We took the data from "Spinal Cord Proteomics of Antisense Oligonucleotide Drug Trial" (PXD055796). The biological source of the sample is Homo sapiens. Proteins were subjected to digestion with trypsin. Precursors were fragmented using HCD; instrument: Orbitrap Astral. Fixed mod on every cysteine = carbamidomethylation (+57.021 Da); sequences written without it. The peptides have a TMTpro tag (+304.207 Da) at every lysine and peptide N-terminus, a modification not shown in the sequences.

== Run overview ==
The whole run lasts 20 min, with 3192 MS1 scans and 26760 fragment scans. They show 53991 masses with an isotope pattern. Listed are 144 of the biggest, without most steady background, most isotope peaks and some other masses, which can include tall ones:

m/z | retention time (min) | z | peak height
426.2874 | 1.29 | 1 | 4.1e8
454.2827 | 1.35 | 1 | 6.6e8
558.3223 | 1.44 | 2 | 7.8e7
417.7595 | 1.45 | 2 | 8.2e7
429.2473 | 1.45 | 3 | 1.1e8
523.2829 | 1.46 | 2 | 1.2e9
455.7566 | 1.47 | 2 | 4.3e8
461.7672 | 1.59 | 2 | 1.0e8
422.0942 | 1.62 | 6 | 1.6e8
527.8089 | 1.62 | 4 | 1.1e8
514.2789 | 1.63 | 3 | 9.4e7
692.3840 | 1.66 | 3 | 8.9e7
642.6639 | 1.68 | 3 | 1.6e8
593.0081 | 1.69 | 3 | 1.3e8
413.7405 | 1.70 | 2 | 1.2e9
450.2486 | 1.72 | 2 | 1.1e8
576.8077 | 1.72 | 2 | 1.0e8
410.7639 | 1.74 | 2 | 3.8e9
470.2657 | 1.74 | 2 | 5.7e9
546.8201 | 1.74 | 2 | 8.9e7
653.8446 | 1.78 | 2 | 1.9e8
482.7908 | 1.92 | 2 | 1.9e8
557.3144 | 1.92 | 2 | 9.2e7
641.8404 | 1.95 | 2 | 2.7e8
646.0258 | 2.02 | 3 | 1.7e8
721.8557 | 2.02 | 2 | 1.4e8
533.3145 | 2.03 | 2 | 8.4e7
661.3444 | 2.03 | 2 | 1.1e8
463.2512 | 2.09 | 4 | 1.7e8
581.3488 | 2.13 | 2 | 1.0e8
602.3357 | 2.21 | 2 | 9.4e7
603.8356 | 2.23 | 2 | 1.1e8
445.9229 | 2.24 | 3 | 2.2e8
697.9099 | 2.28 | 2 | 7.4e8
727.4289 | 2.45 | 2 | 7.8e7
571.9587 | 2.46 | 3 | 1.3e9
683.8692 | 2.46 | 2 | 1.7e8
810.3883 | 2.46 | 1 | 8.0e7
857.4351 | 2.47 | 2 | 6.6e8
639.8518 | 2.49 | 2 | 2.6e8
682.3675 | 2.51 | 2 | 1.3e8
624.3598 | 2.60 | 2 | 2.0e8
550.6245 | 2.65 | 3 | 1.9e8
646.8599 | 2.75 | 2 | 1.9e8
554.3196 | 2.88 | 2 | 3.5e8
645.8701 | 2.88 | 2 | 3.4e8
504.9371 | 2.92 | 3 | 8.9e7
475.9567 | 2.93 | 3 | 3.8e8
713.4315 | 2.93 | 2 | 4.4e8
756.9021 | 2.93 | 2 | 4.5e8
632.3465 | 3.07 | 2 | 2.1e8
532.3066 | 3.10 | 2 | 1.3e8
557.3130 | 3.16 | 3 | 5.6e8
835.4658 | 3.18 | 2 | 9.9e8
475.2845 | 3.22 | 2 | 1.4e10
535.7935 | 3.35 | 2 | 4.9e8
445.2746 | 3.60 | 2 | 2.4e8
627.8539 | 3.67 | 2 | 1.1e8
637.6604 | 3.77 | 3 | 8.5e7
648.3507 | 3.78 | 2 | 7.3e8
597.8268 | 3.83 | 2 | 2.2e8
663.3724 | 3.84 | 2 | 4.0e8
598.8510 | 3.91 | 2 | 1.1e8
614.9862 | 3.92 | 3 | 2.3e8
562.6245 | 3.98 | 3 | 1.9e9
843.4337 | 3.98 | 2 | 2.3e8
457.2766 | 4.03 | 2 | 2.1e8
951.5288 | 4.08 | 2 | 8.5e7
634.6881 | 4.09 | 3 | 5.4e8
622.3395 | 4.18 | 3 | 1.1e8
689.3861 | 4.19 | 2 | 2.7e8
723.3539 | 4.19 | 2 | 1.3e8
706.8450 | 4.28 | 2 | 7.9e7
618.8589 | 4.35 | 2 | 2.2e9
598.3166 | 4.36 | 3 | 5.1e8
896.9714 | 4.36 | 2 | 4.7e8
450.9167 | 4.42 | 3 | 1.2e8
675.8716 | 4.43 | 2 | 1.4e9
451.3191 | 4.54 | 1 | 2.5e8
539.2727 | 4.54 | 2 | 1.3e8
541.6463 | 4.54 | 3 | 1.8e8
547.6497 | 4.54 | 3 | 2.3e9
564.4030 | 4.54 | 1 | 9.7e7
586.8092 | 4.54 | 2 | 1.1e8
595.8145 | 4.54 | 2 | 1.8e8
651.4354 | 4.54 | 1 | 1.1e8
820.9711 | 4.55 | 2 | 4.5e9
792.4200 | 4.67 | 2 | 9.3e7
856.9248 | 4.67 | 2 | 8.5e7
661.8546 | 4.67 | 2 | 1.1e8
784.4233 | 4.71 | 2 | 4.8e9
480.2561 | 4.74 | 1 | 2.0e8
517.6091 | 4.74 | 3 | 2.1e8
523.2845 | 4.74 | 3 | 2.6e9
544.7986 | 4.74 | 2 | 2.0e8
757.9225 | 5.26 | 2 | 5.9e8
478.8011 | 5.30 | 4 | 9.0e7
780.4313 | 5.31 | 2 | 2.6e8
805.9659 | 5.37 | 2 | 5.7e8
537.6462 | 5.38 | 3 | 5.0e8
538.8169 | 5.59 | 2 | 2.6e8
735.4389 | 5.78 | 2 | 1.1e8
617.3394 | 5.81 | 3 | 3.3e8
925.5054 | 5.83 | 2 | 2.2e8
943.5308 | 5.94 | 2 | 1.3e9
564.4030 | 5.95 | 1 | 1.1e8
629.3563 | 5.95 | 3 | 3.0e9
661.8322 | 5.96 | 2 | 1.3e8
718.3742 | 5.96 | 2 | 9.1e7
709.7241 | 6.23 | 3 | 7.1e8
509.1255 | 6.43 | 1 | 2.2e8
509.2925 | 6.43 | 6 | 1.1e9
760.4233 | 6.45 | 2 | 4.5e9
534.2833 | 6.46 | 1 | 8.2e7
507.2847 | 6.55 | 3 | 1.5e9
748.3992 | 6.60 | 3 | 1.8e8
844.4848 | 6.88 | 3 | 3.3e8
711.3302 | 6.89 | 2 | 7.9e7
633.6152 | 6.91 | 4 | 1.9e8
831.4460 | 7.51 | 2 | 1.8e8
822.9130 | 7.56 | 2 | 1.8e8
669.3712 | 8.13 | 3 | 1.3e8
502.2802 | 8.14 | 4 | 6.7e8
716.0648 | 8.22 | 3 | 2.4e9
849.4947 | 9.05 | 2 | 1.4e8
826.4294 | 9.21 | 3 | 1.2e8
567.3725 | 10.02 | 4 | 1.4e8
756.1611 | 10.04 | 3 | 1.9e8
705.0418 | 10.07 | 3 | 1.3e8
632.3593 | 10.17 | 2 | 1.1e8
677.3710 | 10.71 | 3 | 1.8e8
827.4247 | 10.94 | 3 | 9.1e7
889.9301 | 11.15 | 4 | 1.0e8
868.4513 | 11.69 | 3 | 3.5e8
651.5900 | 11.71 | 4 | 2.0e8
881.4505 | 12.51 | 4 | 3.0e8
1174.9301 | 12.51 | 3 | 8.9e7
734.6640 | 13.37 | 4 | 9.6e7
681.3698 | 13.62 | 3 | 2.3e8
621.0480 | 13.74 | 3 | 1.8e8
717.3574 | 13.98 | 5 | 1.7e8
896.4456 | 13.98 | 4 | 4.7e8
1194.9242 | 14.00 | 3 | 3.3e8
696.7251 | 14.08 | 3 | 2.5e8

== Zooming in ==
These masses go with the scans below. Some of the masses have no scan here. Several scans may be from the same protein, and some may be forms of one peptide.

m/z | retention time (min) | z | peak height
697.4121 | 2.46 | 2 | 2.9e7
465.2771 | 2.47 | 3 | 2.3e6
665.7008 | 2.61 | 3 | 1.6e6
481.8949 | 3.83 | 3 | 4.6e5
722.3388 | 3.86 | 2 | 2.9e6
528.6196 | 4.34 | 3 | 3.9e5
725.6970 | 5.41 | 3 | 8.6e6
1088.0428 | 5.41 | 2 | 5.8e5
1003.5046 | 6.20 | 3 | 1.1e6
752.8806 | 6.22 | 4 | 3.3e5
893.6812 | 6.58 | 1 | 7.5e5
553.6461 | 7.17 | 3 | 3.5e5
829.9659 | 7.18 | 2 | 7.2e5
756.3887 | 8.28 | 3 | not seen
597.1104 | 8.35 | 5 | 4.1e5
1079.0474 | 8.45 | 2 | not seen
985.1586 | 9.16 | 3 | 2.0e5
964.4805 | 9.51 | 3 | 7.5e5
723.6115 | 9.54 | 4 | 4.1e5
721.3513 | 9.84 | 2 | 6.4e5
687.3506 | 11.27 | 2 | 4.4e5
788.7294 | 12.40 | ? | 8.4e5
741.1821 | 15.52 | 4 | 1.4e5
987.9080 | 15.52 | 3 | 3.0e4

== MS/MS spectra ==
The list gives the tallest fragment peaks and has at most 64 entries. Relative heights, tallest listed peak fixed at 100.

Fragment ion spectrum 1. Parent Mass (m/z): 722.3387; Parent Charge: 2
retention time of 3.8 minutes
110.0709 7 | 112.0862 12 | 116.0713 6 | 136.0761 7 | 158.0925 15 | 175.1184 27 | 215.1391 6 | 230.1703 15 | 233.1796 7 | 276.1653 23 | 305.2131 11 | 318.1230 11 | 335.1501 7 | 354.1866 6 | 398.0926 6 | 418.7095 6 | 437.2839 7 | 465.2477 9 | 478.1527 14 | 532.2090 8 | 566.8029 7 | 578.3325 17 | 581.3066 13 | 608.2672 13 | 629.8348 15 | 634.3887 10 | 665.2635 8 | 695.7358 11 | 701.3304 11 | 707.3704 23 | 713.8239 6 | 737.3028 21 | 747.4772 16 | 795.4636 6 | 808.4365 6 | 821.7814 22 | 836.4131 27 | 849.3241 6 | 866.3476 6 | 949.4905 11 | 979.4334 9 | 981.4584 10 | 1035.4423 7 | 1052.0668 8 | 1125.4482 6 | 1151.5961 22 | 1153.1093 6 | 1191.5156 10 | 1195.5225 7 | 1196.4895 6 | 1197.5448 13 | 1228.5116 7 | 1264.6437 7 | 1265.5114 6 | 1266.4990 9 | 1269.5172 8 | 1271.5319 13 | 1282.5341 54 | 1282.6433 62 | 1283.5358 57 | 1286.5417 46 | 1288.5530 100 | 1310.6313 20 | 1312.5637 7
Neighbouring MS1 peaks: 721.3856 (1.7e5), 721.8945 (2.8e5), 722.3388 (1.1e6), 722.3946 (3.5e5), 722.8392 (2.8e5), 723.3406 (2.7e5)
Sequence: CLEELCCR, probability 99%
Peak annotations:
m/z 836.41: b4
m/z 175.12: y1
m/z 707.37: b3
m/z 737.30: y5
m/z 578.33: b2
m/z 158.09: y1-NH3
m/z 478.15: y3-NH3
m/z 608.27: y4
m/z 112.09: imm(R-NH3)
m/z 318.12: y2-NH3
m/z 949.49: b5
m/z 305.21: whole tag
m/z 465.25: b1
m/z 979.43: y7
m/z 532.21: int. EELC
m/z 335.15: y2
m/z 866.35: y6
m/z 849.32: y6-NH3
m/z 713.82: p-NH3++

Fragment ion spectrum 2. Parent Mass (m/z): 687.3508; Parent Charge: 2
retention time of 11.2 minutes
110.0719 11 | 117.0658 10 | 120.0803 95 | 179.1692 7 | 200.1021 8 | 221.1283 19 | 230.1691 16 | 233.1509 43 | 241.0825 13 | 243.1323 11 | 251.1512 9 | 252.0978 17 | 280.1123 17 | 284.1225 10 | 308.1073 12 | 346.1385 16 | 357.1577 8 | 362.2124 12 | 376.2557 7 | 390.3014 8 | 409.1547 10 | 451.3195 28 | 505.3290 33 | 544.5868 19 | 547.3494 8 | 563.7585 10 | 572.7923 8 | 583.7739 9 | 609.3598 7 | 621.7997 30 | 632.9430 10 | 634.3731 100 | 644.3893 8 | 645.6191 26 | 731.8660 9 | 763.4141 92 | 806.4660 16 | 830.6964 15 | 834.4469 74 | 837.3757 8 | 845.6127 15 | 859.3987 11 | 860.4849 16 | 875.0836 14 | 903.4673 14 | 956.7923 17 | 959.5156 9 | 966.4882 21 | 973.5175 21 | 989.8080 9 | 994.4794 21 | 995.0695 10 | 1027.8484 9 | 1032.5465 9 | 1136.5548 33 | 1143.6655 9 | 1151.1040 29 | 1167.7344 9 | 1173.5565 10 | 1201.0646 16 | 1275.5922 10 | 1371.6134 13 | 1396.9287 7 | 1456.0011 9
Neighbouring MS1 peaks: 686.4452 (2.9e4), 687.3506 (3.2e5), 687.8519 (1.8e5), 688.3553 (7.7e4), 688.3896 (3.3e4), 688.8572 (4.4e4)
Sequence: SIEEACFTL, probability 99%
Peak annotations:
m/z 634.37: b3
m/z 120.08: imm(F)
m/z 763.41: b4
m/z 834.45: b5
m/z 233.15: y2
m/z 505.33: b2
m/z 966.49: a6
m/z 994.48: b6
m/z 362.21: y3-H2O
m/z 409.15: int. CFT

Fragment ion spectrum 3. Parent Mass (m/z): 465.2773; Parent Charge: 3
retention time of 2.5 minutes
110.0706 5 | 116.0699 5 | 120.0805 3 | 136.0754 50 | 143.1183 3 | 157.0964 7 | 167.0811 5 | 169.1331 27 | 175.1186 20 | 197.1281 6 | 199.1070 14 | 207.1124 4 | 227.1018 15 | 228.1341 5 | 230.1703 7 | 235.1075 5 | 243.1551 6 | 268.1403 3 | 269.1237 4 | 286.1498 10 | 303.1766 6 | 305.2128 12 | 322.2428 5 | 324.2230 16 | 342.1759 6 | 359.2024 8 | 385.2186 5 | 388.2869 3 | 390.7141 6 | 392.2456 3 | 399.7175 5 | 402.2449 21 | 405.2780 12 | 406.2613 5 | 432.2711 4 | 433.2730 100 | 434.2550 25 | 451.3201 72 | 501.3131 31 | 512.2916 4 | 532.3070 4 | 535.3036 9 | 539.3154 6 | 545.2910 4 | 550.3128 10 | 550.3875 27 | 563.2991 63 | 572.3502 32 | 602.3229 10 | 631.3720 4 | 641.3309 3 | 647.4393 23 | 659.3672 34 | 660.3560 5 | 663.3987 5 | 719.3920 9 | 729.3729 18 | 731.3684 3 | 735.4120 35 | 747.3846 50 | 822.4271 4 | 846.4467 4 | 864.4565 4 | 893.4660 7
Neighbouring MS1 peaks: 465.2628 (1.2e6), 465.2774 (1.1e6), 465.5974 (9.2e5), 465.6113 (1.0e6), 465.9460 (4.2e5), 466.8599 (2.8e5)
Sequence: EEPSPVK, probability 99%
Peak annotations:
m/z 451.32: y1
m/z 563.30: b2
m/z 747.38: b4
m/z 550.39: y2
m/z 434.26: b1
m/z 647.44: y3
m/z 729.37: b4-H2O
m/z 324.22: y3++
m/z 305.21: whole tag
m/z 535.30: a2
m/z 719.39: a4
m/z 660.36: b3
m/z 406.26: a1
m/z 545.29: b2-H2O

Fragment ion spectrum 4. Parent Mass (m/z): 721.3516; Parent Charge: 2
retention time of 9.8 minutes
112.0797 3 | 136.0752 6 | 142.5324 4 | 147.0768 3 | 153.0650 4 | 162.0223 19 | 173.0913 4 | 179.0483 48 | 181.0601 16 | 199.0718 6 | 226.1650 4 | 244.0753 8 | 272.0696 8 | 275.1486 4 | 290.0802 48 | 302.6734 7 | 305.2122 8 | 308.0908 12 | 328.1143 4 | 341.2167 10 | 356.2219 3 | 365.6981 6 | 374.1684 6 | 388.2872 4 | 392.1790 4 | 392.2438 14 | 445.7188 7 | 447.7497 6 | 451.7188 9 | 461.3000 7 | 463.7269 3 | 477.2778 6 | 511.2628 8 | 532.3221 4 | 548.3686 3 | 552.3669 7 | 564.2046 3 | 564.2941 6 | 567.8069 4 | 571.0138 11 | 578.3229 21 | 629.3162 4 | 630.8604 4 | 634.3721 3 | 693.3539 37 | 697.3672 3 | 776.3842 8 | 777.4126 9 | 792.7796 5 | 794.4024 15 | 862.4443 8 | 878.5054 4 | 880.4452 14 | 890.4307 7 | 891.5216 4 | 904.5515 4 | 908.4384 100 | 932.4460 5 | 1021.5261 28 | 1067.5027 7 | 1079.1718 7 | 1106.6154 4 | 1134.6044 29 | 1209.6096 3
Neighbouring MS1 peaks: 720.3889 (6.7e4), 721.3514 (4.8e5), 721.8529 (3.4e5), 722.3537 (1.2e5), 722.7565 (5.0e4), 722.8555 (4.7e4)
Sequence: SWDTNLIEC, probability 99%
Peak annotations:
m/z 908.44: b5
m/z 179.05: y1
m/z 290.08: y2-H2O
m/z 693.35: b3
m/z 1134.60: b7
m/z 1021.53: b6
m/z 578.32: b2
m/z 794.40: b4
m/z 880.45: a5
m/z 392.24: b1
m/z 308.09: y2
m/z 341.22: int. NLI
m/z 776.38: b4-H2O
m/z 305.21: whole tag
m/z 890.43: b5-H2O
m/z 1106.62: a7

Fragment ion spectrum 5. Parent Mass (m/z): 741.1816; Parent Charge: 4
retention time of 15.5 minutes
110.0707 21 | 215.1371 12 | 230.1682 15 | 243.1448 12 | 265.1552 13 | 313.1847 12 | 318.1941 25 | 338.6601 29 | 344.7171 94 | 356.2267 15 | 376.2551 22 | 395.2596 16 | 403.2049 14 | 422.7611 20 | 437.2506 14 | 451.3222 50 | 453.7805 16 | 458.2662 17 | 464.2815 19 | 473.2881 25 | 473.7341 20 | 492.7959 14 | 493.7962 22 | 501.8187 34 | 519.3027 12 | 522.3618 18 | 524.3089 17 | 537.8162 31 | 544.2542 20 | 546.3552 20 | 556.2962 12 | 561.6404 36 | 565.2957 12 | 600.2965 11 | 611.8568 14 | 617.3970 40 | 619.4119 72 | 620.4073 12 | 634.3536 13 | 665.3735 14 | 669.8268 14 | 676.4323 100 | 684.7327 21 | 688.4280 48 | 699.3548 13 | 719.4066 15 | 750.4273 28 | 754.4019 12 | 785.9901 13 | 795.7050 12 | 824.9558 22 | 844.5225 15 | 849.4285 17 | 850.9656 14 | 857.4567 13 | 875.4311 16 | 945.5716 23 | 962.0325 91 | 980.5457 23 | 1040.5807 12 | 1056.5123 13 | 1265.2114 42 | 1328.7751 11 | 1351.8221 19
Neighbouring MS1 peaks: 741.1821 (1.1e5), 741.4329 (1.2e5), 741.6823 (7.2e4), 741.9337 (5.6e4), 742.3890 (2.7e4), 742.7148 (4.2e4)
Sequence: AVAAAVGTGATTAAVMAAAGIAAIGPAK, probability 90%
Peak annotations:
m/z 676.43: y4
m/z 619.41: y3
m/z 451.32: y1
m/z 688.43: b5
m/z 617.40: b4
m/z 945.57: b8
m/z 980.55: y19++
m/z 376.26: b1
m/z 546.36: b3
m/z 522.36: y2
m/z 395.26: y5++
m/z 844.52: b7
m/z 1328.78: b13-H2O

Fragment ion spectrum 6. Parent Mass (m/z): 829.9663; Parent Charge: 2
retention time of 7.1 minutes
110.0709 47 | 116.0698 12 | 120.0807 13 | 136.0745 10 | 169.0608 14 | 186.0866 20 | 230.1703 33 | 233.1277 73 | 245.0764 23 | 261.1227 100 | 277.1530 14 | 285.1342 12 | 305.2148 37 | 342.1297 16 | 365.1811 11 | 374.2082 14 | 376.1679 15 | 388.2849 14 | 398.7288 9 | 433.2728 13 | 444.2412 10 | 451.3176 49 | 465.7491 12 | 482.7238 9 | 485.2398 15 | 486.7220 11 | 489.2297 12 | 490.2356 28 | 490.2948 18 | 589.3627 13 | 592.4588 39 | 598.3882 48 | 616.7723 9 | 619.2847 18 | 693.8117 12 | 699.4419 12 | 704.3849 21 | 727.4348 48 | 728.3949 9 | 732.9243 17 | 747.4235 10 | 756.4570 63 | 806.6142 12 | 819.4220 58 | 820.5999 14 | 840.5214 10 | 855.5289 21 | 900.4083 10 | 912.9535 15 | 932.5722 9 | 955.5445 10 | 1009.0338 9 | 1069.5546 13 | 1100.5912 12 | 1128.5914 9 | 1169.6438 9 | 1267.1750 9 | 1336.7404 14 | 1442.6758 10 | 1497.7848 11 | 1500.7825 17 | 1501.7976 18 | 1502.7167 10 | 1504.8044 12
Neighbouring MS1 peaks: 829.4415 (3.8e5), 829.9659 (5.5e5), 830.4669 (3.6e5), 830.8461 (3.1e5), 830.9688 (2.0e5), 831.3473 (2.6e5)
Sequence: QGVDDIEKF, probability 99%
Peak annotations:
m/z 819.42: b5
m/z 598.39: y2
m/z 727.43: y3
m/z 305.21: whole tag
m/z 704.38: b4
m/z 490.29: b2
m/z 433.27: b1
m/z 589.36: b3
m/z 120.08: imm(F)
m/z 747.42: b8++
m/z 840.52: y4
m/z 955.54: y5
m/z 1169.64: y7

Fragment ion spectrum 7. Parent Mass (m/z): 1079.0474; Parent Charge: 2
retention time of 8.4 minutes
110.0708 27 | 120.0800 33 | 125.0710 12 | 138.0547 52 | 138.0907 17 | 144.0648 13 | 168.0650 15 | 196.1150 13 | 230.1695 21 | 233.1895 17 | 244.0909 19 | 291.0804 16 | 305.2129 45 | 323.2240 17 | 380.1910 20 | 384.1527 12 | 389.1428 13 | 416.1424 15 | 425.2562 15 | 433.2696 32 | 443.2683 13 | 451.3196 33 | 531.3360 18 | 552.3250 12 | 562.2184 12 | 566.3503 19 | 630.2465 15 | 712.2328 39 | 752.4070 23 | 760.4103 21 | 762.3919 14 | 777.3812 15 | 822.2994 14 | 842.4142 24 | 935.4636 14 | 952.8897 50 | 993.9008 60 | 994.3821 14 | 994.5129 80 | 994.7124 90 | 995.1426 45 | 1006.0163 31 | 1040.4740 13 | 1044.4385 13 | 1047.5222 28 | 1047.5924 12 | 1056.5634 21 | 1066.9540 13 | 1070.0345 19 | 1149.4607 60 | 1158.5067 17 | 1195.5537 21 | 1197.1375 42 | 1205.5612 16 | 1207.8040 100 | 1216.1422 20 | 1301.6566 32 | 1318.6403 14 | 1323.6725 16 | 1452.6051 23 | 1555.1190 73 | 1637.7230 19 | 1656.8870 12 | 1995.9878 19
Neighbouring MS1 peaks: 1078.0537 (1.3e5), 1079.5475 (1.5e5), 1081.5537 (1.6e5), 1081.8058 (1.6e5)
Sequence: SESAYESFLSADDK, probability 60%
Peak annotations:
m/z 305.21: whole tag
m/z 451.32: y1
m/z 120.08: imm(F)
m/z 842.41: b5
m/z 752.41: y4
m/z 1070.03: p-H2O++
m/z 566.35: y2
m/z 1205.56: b8
m/z 1318.64: b9
m/z 1040.47: b7-H2O

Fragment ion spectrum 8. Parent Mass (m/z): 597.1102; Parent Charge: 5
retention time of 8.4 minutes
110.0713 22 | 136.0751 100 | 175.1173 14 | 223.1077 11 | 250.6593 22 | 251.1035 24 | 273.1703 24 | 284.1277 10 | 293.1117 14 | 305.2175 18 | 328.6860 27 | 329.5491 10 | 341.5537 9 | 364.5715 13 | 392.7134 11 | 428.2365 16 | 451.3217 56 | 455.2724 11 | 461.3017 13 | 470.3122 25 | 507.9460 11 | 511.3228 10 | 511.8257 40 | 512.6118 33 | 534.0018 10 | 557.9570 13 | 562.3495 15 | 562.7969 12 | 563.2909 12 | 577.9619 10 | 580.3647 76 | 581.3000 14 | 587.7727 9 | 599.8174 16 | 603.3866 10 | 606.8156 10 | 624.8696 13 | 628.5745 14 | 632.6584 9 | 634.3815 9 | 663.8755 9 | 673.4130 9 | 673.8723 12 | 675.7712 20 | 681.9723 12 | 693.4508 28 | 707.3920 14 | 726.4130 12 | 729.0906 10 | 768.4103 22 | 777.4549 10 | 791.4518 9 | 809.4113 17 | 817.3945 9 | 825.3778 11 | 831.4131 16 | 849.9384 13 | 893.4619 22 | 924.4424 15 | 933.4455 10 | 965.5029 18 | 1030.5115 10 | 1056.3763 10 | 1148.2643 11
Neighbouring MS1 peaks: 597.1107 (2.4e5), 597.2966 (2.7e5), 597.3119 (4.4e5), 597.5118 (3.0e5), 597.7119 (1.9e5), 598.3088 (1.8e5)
Sequence: TTKT[+79.9663]PEDGDYSYEIIEK, probability 80%; or T[+79.9663]TKTPEDGDYSYEIIEK, probability 15%
The doubt is over which residue is modified.
Peak annotations for the first candidate:
m/z 136.08: imm(Y)
m/z 580.36: y2
m/z 451.32: y1
m/z 511.83: b4-H3PO4++
m/z 693.45: y3
m/z 470.31: b3++
m/z 251.10: int. YS
m/z 768.41: b9-H3PO4++
m/z 893.46: b11-H3PO4++
m/z 305.22: whole tag
m/z 809.41: y11-H2O++
m/z 562.35: y2-H2O
m/z 461.30: b3-H2O++
m/z 673.87: b6++
m/z 223.11: int. YS-CO
m/z 933.45: b11-H2O++

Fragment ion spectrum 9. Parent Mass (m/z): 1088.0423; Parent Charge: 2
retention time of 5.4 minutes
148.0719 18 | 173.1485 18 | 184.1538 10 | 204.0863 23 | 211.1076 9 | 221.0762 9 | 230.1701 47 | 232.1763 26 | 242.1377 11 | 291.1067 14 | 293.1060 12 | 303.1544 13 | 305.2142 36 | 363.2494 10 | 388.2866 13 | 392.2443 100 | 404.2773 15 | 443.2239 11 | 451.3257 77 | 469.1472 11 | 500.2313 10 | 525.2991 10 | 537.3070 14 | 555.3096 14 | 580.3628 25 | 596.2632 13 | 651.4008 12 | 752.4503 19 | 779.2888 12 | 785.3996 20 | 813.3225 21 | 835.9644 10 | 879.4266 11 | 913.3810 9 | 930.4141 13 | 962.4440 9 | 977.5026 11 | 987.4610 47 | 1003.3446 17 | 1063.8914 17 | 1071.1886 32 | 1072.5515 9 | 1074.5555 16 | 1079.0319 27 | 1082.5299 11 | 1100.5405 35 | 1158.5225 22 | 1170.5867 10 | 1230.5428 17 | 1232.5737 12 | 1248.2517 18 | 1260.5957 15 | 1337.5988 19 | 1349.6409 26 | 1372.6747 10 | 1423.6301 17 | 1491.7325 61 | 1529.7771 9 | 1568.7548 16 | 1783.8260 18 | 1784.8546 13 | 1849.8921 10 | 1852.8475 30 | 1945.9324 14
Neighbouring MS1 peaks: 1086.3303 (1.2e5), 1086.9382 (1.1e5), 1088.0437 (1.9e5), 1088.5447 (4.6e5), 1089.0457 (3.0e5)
Sequence: SYETSDLCYTAEK, probability 99%
Peak annotations:
m/z 392.24: b1
m/z 451.33: y1
m/z 1491.73: y10
m/z 987.46: b6
m/z 305.21: whole tag
m/z 1100.54: b7
m/z 1079.03: p-H2O++
m/z 580.36: y2
m/z 785.40: b4
m/z 752.45: y4
m/z 1783.83: y12
m/z 1423.63: b9
m/z 1260.60: b8
m/z 555.31: b2
m/z 537.31: b2-H2O
m/z 651.40: y3
m/z 1232.57: a8
m/z 1082.53: b7-H2O
m/z 1372.67: y9-H2O
m/z 1072.55: a7

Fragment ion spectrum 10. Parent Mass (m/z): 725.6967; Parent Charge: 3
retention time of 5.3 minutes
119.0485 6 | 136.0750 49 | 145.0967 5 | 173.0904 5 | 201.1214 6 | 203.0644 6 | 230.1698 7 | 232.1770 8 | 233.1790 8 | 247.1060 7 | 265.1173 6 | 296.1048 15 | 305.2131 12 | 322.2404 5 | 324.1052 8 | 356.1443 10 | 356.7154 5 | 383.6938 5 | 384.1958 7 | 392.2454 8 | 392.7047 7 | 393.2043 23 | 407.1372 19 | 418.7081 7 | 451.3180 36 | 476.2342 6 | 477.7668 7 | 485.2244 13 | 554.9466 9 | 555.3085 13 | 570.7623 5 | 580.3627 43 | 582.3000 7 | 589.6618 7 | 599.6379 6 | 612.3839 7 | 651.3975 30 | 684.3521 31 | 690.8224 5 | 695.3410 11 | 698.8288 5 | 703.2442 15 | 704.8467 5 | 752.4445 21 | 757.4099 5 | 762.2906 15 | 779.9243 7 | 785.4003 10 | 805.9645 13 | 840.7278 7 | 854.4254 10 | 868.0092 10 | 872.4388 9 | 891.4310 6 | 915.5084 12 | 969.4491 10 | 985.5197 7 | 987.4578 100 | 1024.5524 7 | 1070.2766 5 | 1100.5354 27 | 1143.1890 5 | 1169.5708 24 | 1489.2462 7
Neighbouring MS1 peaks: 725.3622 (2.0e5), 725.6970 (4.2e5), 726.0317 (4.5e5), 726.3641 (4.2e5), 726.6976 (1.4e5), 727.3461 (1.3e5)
The same neutral mass as scan 9, in a different charge state and at about the same time. The peaks in common include scan 9's b2, b4, b6, b7, y1, y2, y3 and y4.
Sequence: SYETSDLCYTAEK, probability 99%
Peak annotations:
m/z 987.46: b6
m/z 136.08: imm(Y)
m/z 580.36: y2
m/z 451.32: y1
m/z 684.35: b3
m/z 651.40: y3
m/z 1100.54: b7
m/z 752.44: y4
m/z 555.31: b2
m/z 305.21: whole tag
m/z 915.51: y5
m/z 969.45: b6-H2O
m/z 785.40: b4
m/z 854.43: b5-H2O
m/z 872.44: b5
m/z 392.25: b1
m/z 247.11: int. YT-H2O
m/z 203.06: int. SD
m/z 265.12: int. YT
m/z 173.09: int. TA
m/z 145.10: int. TA-CO

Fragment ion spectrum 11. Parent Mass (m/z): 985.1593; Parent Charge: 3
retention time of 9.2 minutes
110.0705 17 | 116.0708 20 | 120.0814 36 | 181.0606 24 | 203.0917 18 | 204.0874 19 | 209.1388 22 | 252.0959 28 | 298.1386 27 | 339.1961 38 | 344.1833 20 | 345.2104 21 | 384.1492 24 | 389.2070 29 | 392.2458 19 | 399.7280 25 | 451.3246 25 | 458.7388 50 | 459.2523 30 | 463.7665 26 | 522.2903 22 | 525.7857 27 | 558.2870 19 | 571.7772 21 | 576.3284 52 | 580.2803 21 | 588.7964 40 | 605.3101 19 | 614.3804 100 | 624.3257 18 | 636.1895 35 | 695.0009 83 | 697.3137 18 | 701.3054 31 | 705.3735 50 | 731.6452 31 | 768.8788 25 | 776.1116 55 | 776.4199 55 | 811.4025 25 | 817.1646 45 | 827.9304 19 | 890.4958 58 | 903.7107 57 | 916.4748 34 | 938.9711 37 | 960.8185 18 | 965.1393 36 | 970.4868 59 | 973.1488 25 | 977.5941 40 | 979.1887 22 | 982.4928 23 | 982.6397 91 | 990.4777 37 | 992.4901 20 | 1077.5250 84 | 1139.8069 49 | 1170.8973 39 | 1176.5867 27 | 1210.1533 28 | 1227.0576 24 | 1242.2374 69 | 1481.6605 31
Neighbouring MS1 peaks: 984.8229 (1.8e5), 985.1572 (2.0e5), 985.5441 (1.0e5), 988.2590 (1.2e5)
Sequence: SPSEARQ[+0.9840]DVDLCLVSSCEYK with an M+1 precursor, probability 55%; or SPSEARQDVDLCLVSSCEYK with an M+2 precursor, probability 15%
Either deamidation, or the instrument picked a heavier isotope.
Peak annotations for the first candidate:
m/z 614.38: y2
m/z 1077.53: y6
m/z 776.42: b5
m/z 576.33: b3
m/z 705.37: b4
m/z 588.80: b8++
m/z 990.48: y5
m/z 1176.59: b8
m/z 451.32: y1
m/z 580.28: b8-NH3++
m/z 392.25: b1

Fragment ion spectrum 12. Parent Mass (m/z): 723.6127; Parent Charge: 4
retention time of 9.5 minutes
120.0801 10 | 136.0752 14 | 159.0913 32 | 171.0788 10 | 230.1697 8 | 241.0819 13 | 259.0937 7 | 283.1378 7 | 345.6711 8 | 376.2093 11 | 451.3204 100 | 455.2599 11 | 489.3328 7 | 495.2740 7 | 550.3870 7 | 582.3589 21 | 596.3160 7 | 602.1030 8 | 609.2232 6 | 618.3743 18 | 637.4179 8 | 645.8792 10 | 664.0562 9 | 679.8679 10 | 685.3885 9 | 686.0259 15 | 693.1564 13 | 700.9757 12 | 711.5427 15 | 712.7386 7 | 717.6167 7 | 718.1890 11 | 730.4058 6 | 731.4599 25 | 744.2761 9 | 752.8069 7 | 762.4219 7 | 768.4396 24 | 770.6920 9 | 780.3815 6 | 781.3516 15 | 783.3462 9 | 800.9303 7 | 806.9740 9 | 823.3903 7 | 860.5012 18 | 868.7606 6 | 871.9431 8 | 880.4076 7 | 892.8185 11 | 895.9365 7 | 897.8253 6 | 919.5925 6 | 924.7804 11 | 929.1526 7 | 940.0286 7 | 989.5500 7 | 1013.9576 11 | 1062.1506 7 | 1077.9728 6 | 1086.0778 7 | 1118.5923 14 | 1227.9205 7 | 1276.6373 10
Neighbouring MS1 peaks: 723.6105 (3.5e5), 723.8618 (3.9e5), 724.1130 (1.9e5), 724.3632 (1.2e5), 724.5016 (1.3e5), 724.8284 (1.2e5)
Sequence: IAELEEEQSQGSTTNSDWMK, probability 99%
Peak annotations:
m/z 451.32: y1
m/z 159.09: imm(W)
m/z 731.46: b4
m/z 768.44: y3
m/z 582.36: y2
m/z 618.37: b3
m/z 860.50: b5
m/z 1118.59: b7
m/z 376.21: y3-NH3++
m/z 489.33: b2
m/z 989.55: b6
m/z 823.39: y12++

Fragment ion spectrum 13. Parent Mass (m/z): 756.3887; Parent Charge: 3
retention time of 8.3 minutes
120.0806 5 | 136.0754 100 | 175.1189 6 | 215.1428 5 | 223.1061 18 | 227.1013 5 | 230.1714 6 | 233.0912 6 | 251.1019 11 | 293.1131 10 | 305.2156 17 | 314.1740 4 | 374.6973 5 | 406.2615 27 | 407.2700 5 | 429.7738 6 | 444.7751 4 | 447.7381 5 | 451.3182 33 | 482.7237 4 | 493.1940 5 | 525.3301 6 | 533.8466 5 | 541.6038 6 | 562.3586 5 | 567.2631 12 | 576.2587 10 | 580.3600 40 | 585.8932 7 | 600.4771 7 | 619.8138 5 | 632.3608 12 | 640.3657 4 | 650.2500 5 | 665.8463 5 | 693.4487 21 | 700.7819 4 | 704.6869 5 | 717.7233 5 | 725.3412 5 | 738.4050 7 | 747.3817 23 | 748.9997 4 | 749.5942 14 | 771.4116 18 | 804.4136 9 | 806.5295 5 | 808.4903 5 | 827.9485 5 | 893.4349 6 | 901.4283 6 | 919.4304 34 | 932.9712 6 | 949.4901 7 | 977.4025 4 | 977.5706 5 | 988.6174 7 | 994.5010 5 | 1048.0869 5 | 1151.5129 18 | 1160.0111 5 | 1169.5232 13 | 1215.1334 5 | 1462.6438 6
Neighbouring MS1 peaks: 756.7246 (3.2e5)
Sequence: TPEDGDYSYEIIEK, probability 99%
Peak annotations:
m/z 136.08: imm(Y)
m/z 580.36: y2
m/z 919.43: b6
m/z 451.32: y1
m/z 406.26: b1
m/z 747.38: b4
m/z 693.45: y3
m/z 223.11: int. YS-CO
m/z 1151.51: b8-H2O
m/z 305.22: whole tag
m/z 1169.52: b8
m/z 632.36: b3
m/z 251.10: int. YS
m/z 293.11: int. YE
m/z 804.41: b5
m/z 233.09: int. YS-H2O
m/z 901.43: b6-H2O
m/z 227.10: int. PE
m/z 562.36: y2-H2O
m/z 806.53: y4

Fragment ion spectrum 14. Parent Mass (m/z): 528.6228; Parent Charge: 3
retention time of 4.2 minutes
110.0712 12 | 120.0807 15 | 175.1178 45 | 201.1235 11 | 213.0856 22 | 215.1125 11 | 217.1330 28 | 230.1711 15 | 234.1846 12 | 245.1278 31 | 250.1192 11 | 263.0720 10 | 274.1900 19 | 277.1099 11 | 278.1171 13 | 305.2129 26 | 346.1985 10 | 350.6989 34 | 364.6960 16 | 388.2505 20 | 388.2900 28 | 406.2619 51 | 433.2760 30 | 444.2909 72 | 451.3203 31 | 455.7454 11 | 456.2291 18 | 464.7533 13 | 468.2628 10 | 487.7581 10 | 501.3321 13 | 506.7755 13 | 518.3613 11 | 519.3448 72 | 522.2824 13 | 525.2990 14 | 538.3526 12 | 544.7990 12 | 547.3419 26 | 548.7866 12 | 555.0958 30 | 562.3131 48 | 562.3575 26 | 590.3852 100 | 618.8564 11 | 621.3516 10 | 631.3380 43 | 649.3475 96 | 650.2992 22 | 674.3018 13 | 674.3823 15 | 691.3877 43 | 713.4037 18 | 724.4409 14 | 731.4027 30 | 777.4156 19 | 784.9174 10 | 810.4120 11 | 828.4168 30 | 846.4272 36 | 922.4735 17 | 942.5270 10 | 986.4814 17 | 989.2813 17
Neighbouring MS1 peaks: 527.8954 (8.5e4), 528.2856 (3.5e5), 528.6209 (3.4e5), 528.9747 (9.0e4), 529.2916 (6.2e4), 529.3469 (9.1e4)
Sequence: GAESPFEE[-18.0106]K, probability 65%; or GAESPFE[-18.0106]EK, probability 20%
The doubt is over which residue is modified.
Peak annotations for the first candidate:
m/z 649.35: b4
m/z 562.31: b3
m/z 631.34: b4-H2O
m/z 691.39: y3
m/z 451.32: y1
m/z 433.28: b2
m/z 562.36: y2
m/z 305.21: whole tag
m/z 120.08: imm(F)
m/z 346.20: y3++
m/z 468.26: y5++
m/z 621.35: a4

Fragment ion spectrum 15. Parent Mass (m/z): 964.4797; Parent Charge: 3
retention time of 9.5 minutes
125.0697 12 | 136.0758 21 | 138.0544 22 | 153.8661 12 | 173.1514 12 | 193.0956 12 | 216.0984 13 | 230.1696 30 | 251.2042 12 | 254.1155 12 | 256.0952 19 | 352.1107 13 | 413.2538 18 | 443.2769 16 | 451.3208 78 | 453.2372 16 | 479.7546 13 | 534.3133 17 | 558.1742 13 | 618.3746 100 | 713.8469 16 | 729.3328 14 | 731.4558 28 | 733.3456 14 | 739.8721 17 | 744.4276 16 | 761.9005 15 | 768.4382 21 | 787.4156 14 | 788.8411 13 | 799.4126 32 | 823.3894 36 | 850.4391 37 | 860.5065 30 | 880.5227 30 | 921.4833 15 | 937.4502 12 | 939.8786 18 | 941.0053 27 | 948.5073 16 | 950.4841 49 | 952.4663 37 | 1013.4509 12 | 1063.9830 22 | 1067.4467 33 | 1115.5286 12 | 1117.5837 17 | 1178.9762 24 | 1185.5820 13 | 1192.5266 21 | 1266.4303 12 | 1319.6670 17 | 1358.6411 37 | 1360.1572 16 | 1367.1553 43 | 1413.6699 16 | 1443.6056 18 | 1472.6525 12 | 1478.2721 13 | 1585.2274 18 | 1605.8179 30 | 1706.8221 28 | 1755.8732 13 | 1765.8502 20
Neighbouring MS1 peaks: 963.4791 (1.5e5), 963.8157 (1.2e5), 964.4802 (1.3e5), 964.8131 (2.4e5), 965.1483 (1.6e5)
Same neutral mass as scan 12, in a different charge state and at about the same time. The peaks in common include scan 12's b3, b4, b5, y1, y3 and y12++.
Sequence: IAELEEEQSQGSTTNSDWMK, probability 90%
Peak annotations:
m/z 618.37: b3
m/z 451.32: y1
m/z 952.47: y5-H2O
m/z 823.39: y12++
m/z 1605.82: b12
m/z 860.51: b5
m/z 1706.82: b13
m/z 731.46: b4
m/z 768.44: y3
m/z 1413.67: y10-NH3
m/z 1185.58: y7

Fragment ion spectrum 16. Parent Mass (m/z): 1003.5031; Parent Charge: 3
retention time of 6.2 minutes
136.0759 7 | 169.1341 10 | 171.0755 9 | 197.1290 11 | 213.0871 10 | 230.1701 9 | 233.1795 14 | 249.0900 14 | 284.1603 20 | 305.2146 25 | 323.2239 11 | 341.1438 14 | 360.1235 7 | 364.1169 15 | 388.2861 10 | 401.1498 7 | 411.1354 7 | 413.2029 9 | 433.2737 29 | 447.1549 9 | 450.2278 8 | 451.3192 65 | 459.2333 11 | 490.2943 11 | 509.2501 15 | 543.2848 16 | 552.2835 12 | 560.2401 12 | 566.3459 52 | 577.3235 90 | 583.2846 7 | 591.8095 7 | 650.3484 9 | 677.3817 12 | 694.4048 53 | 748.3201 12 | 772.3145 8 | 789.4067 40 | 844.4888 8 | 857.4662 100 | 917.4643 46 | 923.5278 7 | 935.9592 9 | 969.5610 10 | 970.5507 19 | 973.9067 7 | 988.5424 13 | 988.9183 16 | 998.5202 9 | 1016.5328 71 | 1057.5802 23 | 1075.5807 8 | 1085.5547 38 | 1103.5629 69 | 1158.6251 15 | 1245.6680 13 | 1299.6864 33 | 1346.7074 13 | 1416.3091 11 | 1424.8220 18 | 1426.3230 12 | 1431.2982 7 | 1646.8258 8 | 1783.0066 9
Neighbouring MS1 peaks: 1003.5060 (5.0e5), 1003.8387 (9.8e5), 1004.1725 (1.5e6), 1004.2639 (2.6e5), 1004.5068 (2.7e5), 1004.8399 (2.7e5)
Sequence: QGSPDQVSPVSEM[+15.9949]TSTSLYQDK, probability 99%
Peak annotations:
m/z 857.47: y4
m/z 577.32: b3
m/z 1016.53: b7
m/z 1103.56: b8
m/z 451.32: y1
m/z 694.40: y3
m/z 566.35: y2
m/z 917.46: b6
m/z 789.41: b5
m/z 1085.55: b8-H2O
m/z 1299.69: b10
m/z 433.27: b1
m/z 305.21: whole tag
m/z 1057.58: y6
m/z 284.16: int. VSP
m/z 970.55: y5
m/z 1158.63: y7
m/z 364.12: int. SEM[+15.9949]
m/z 249.09: int. M[+15.9949]T
m/z 341.14: int. PDQ
m/z 1245.67: y8
m/z 1346.71: y9
m/z 988.54: a7
m/z 560.24: int. PVSEM[+15.9949]
m/z 677.38: y3-NH3
m/z 197.13: int. PV
m/z 490.29: b2
m/z 213.09: int. PD
m/z 169.13: int. PV-CO
m/z 998.52: b7-H2O
m/z 413.20: int. PVSE
m/z 136.08: imm(Y)

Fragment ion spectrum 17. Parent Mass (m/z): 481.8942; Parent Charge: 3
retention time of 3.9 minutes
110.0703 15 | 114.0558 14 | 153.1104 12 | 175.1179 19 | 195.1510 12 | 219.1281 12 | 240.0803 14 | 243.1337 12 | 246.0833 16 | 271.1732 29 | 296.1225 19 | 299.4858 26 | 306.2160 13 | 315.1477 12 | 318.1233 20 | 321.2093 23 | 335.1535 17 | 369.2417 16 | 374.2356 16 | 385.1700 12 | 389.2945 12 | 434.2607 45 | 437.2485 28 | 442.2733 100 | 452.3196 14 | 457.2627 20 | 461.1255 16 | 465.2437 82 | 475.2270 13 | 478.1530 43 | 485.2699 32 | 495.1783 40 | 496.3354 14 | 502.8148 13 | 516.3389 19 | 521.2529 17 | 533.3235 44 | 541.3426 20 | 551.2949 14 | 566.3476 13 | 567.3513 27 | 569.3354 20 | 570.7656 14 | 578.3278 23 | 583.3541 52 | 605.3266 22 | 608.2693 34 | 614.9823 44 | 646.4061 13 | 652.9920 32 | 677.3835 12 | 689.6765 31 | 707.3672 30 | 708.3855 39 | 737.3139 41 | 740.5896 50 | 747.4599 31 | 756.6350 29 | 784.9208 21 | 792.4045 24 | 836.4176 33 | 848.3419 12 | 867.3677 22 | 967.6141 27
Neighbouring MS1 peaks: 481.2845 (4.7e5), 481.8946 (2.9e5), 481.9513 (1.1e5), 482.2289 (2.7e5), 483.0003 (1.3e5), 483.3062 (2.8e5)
The same neutral mass as scan 1, at another charge and at about the same time. Shared peaks include scan 1's b1, b2, b3, b4, y1, y2, y4 and y5.
Sequence: CLEELCCR, probability 99%
Peak annotations:
m/z 465.24: b1
m/z 478.15: y3-NH3
m/z 737.31: y5
m/z 495.18: y3
m/z 608.27: y4
m/z 836.42: b4
m/z 707.37: b3
m/z 437.25: a1
m/z 578.33: b2
m/z 318.12: y2-NH3
m/z 175.12: y1
m/z 296.12: y4-NH3++
m/z 335.15: y2
m/z 848.34: y6-H2O

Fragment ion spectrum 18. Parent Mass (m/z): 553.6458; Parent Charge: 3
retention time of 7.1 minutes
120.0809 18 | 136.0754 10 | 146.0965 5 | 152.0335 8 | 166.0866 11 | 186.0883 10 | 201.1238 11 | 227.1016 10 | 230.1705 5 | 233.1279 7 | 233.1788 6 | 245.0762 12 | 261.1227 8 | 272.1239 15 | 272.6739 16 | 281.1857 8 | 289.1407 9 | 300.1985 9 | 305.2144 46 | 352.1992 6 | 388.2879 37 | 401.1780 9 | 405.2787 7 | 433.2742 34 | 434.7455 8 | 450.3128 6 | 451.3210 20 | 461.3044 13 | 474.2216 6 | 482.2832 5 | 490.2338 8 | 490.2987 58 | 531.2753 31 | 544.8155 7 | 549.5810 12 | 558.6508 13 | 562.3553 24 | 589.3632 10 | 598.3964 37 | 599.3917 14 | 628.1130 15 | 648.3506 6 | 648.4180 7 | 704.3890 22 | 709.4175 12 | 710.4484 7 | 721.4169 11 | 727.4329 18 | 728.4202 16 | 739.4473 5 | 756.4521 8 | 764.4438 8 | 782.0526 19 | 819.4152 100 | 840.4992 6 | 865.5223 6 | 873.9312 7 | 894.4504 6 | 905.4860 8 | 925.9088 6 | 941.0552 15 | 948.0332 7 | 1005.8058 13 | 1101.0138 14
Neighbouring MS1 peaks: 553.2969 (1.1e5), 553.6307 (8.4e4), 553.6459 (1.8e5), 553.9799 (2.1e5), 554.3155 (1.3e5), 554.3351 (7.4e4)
The same neutral mass as scan 6, in a different charge state and at about the same time. Shared peaks include scan 6's b1, b2, b3, b4, b5, y2 and y3.
Sequence: QGVDDIEKF, probability 99%
Peak annotations:
m/z 819.42: b5
m/z 490.30: b2
m/z 305.21: whole tag
m/z 598.40: y2
m/z 433.27: b1
m/z 704.39: b4
m/z 120.08: imm(F)
m/z 727.43: y3
m/z 272.12: int. GVD
m/z 709.42: y3-H2O
m/z 166.09: y1
m/z 589.36: b3
m/z 405.28: a1

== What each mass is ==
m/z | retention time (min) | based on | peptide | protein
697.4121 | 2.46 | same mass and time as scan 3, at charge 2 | EEPSPVK | MAP1B
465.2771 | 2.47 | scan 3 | EEPSPVK | MAP1B
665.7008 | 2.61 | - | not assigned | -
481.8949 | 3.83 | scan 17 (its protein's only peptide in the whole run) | CLEELCCR | P2RX7 (rests on one peptide)
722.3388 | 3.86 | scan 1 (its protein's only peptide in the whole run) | CLEELCCR | P2RX7 (rests on one peptide)
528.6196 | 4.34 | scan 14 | GAESPFEE[-18.0106]K (site uncertain) | MAP1B
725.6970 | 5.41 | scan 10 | SYETSDLCYTAEK | MAP1B
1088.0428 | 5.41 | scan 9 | SYETSDLCYTAEK | MAP1B
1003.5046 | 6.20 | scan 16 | QGSPDQVSPVSEM[+15.9949]TSTSLYQDK | MAP1B
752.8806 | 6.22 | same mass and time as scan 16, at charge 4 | QGSPDQVSPVSEM[+15.9949]TSTSLYQDK | MAP1B
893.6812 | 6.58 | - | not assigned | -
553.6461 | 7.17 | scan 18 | QGVDDIEKF | MAP1B
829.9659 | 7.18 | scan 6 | QGVDDIEKF | MAP1B
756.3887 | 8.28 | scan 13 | TPEDGDYSYEIIEK | MAP1B
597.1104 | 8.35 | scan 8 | TTKT[+79.9663]PEDGDYSYEIIEK (site uncertain) | MAP1B
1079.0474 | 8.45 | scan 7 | SESAYESFLSADDK (uncertain) | MAP1B, if the peptide is right
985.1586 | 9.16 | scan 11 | SPSEARQ[+0.9840]DVDLCLVSSCEYK with an M+1 precursor (uncertain) | MAP1B, if the peptide is right
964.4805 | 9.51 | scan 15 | IAELEEEQSQGSTTNSDWMK | MAP1B
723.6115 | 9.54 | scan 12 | IAELEEEQSQGSTTNSDWMK | MAP1B
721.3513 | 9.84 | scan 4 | SWDTNLIEC | MAP1B
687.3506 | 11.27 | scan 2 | SIEEACFTL | MAP1B
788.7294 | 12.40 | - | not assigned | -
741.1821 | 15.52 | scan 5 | AVAAAVGTGATTAAVMAAAGIAAIGPAK | MAP1B
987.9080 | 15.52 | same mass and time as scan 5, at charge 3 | AVAAAVGTGATTAAVMAAAGIAAIGPAK | MAP1B

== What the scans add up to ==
- Scans 2, 3, 4, 5, 6, 8, 9, 10, 12, 13, 14, 15, 16 and 18: 11 peptides of Microtubule-associated protein 1B (MAP1B, P46821). These scans cover residues 65-73, 328-347, 377-385, 611-617, 794-821, 918-926, 1424-1432, 1436-1457, 1929-1945 and 2058-2070 of its 2468 residues. Scans 7 and 11 may belong here too.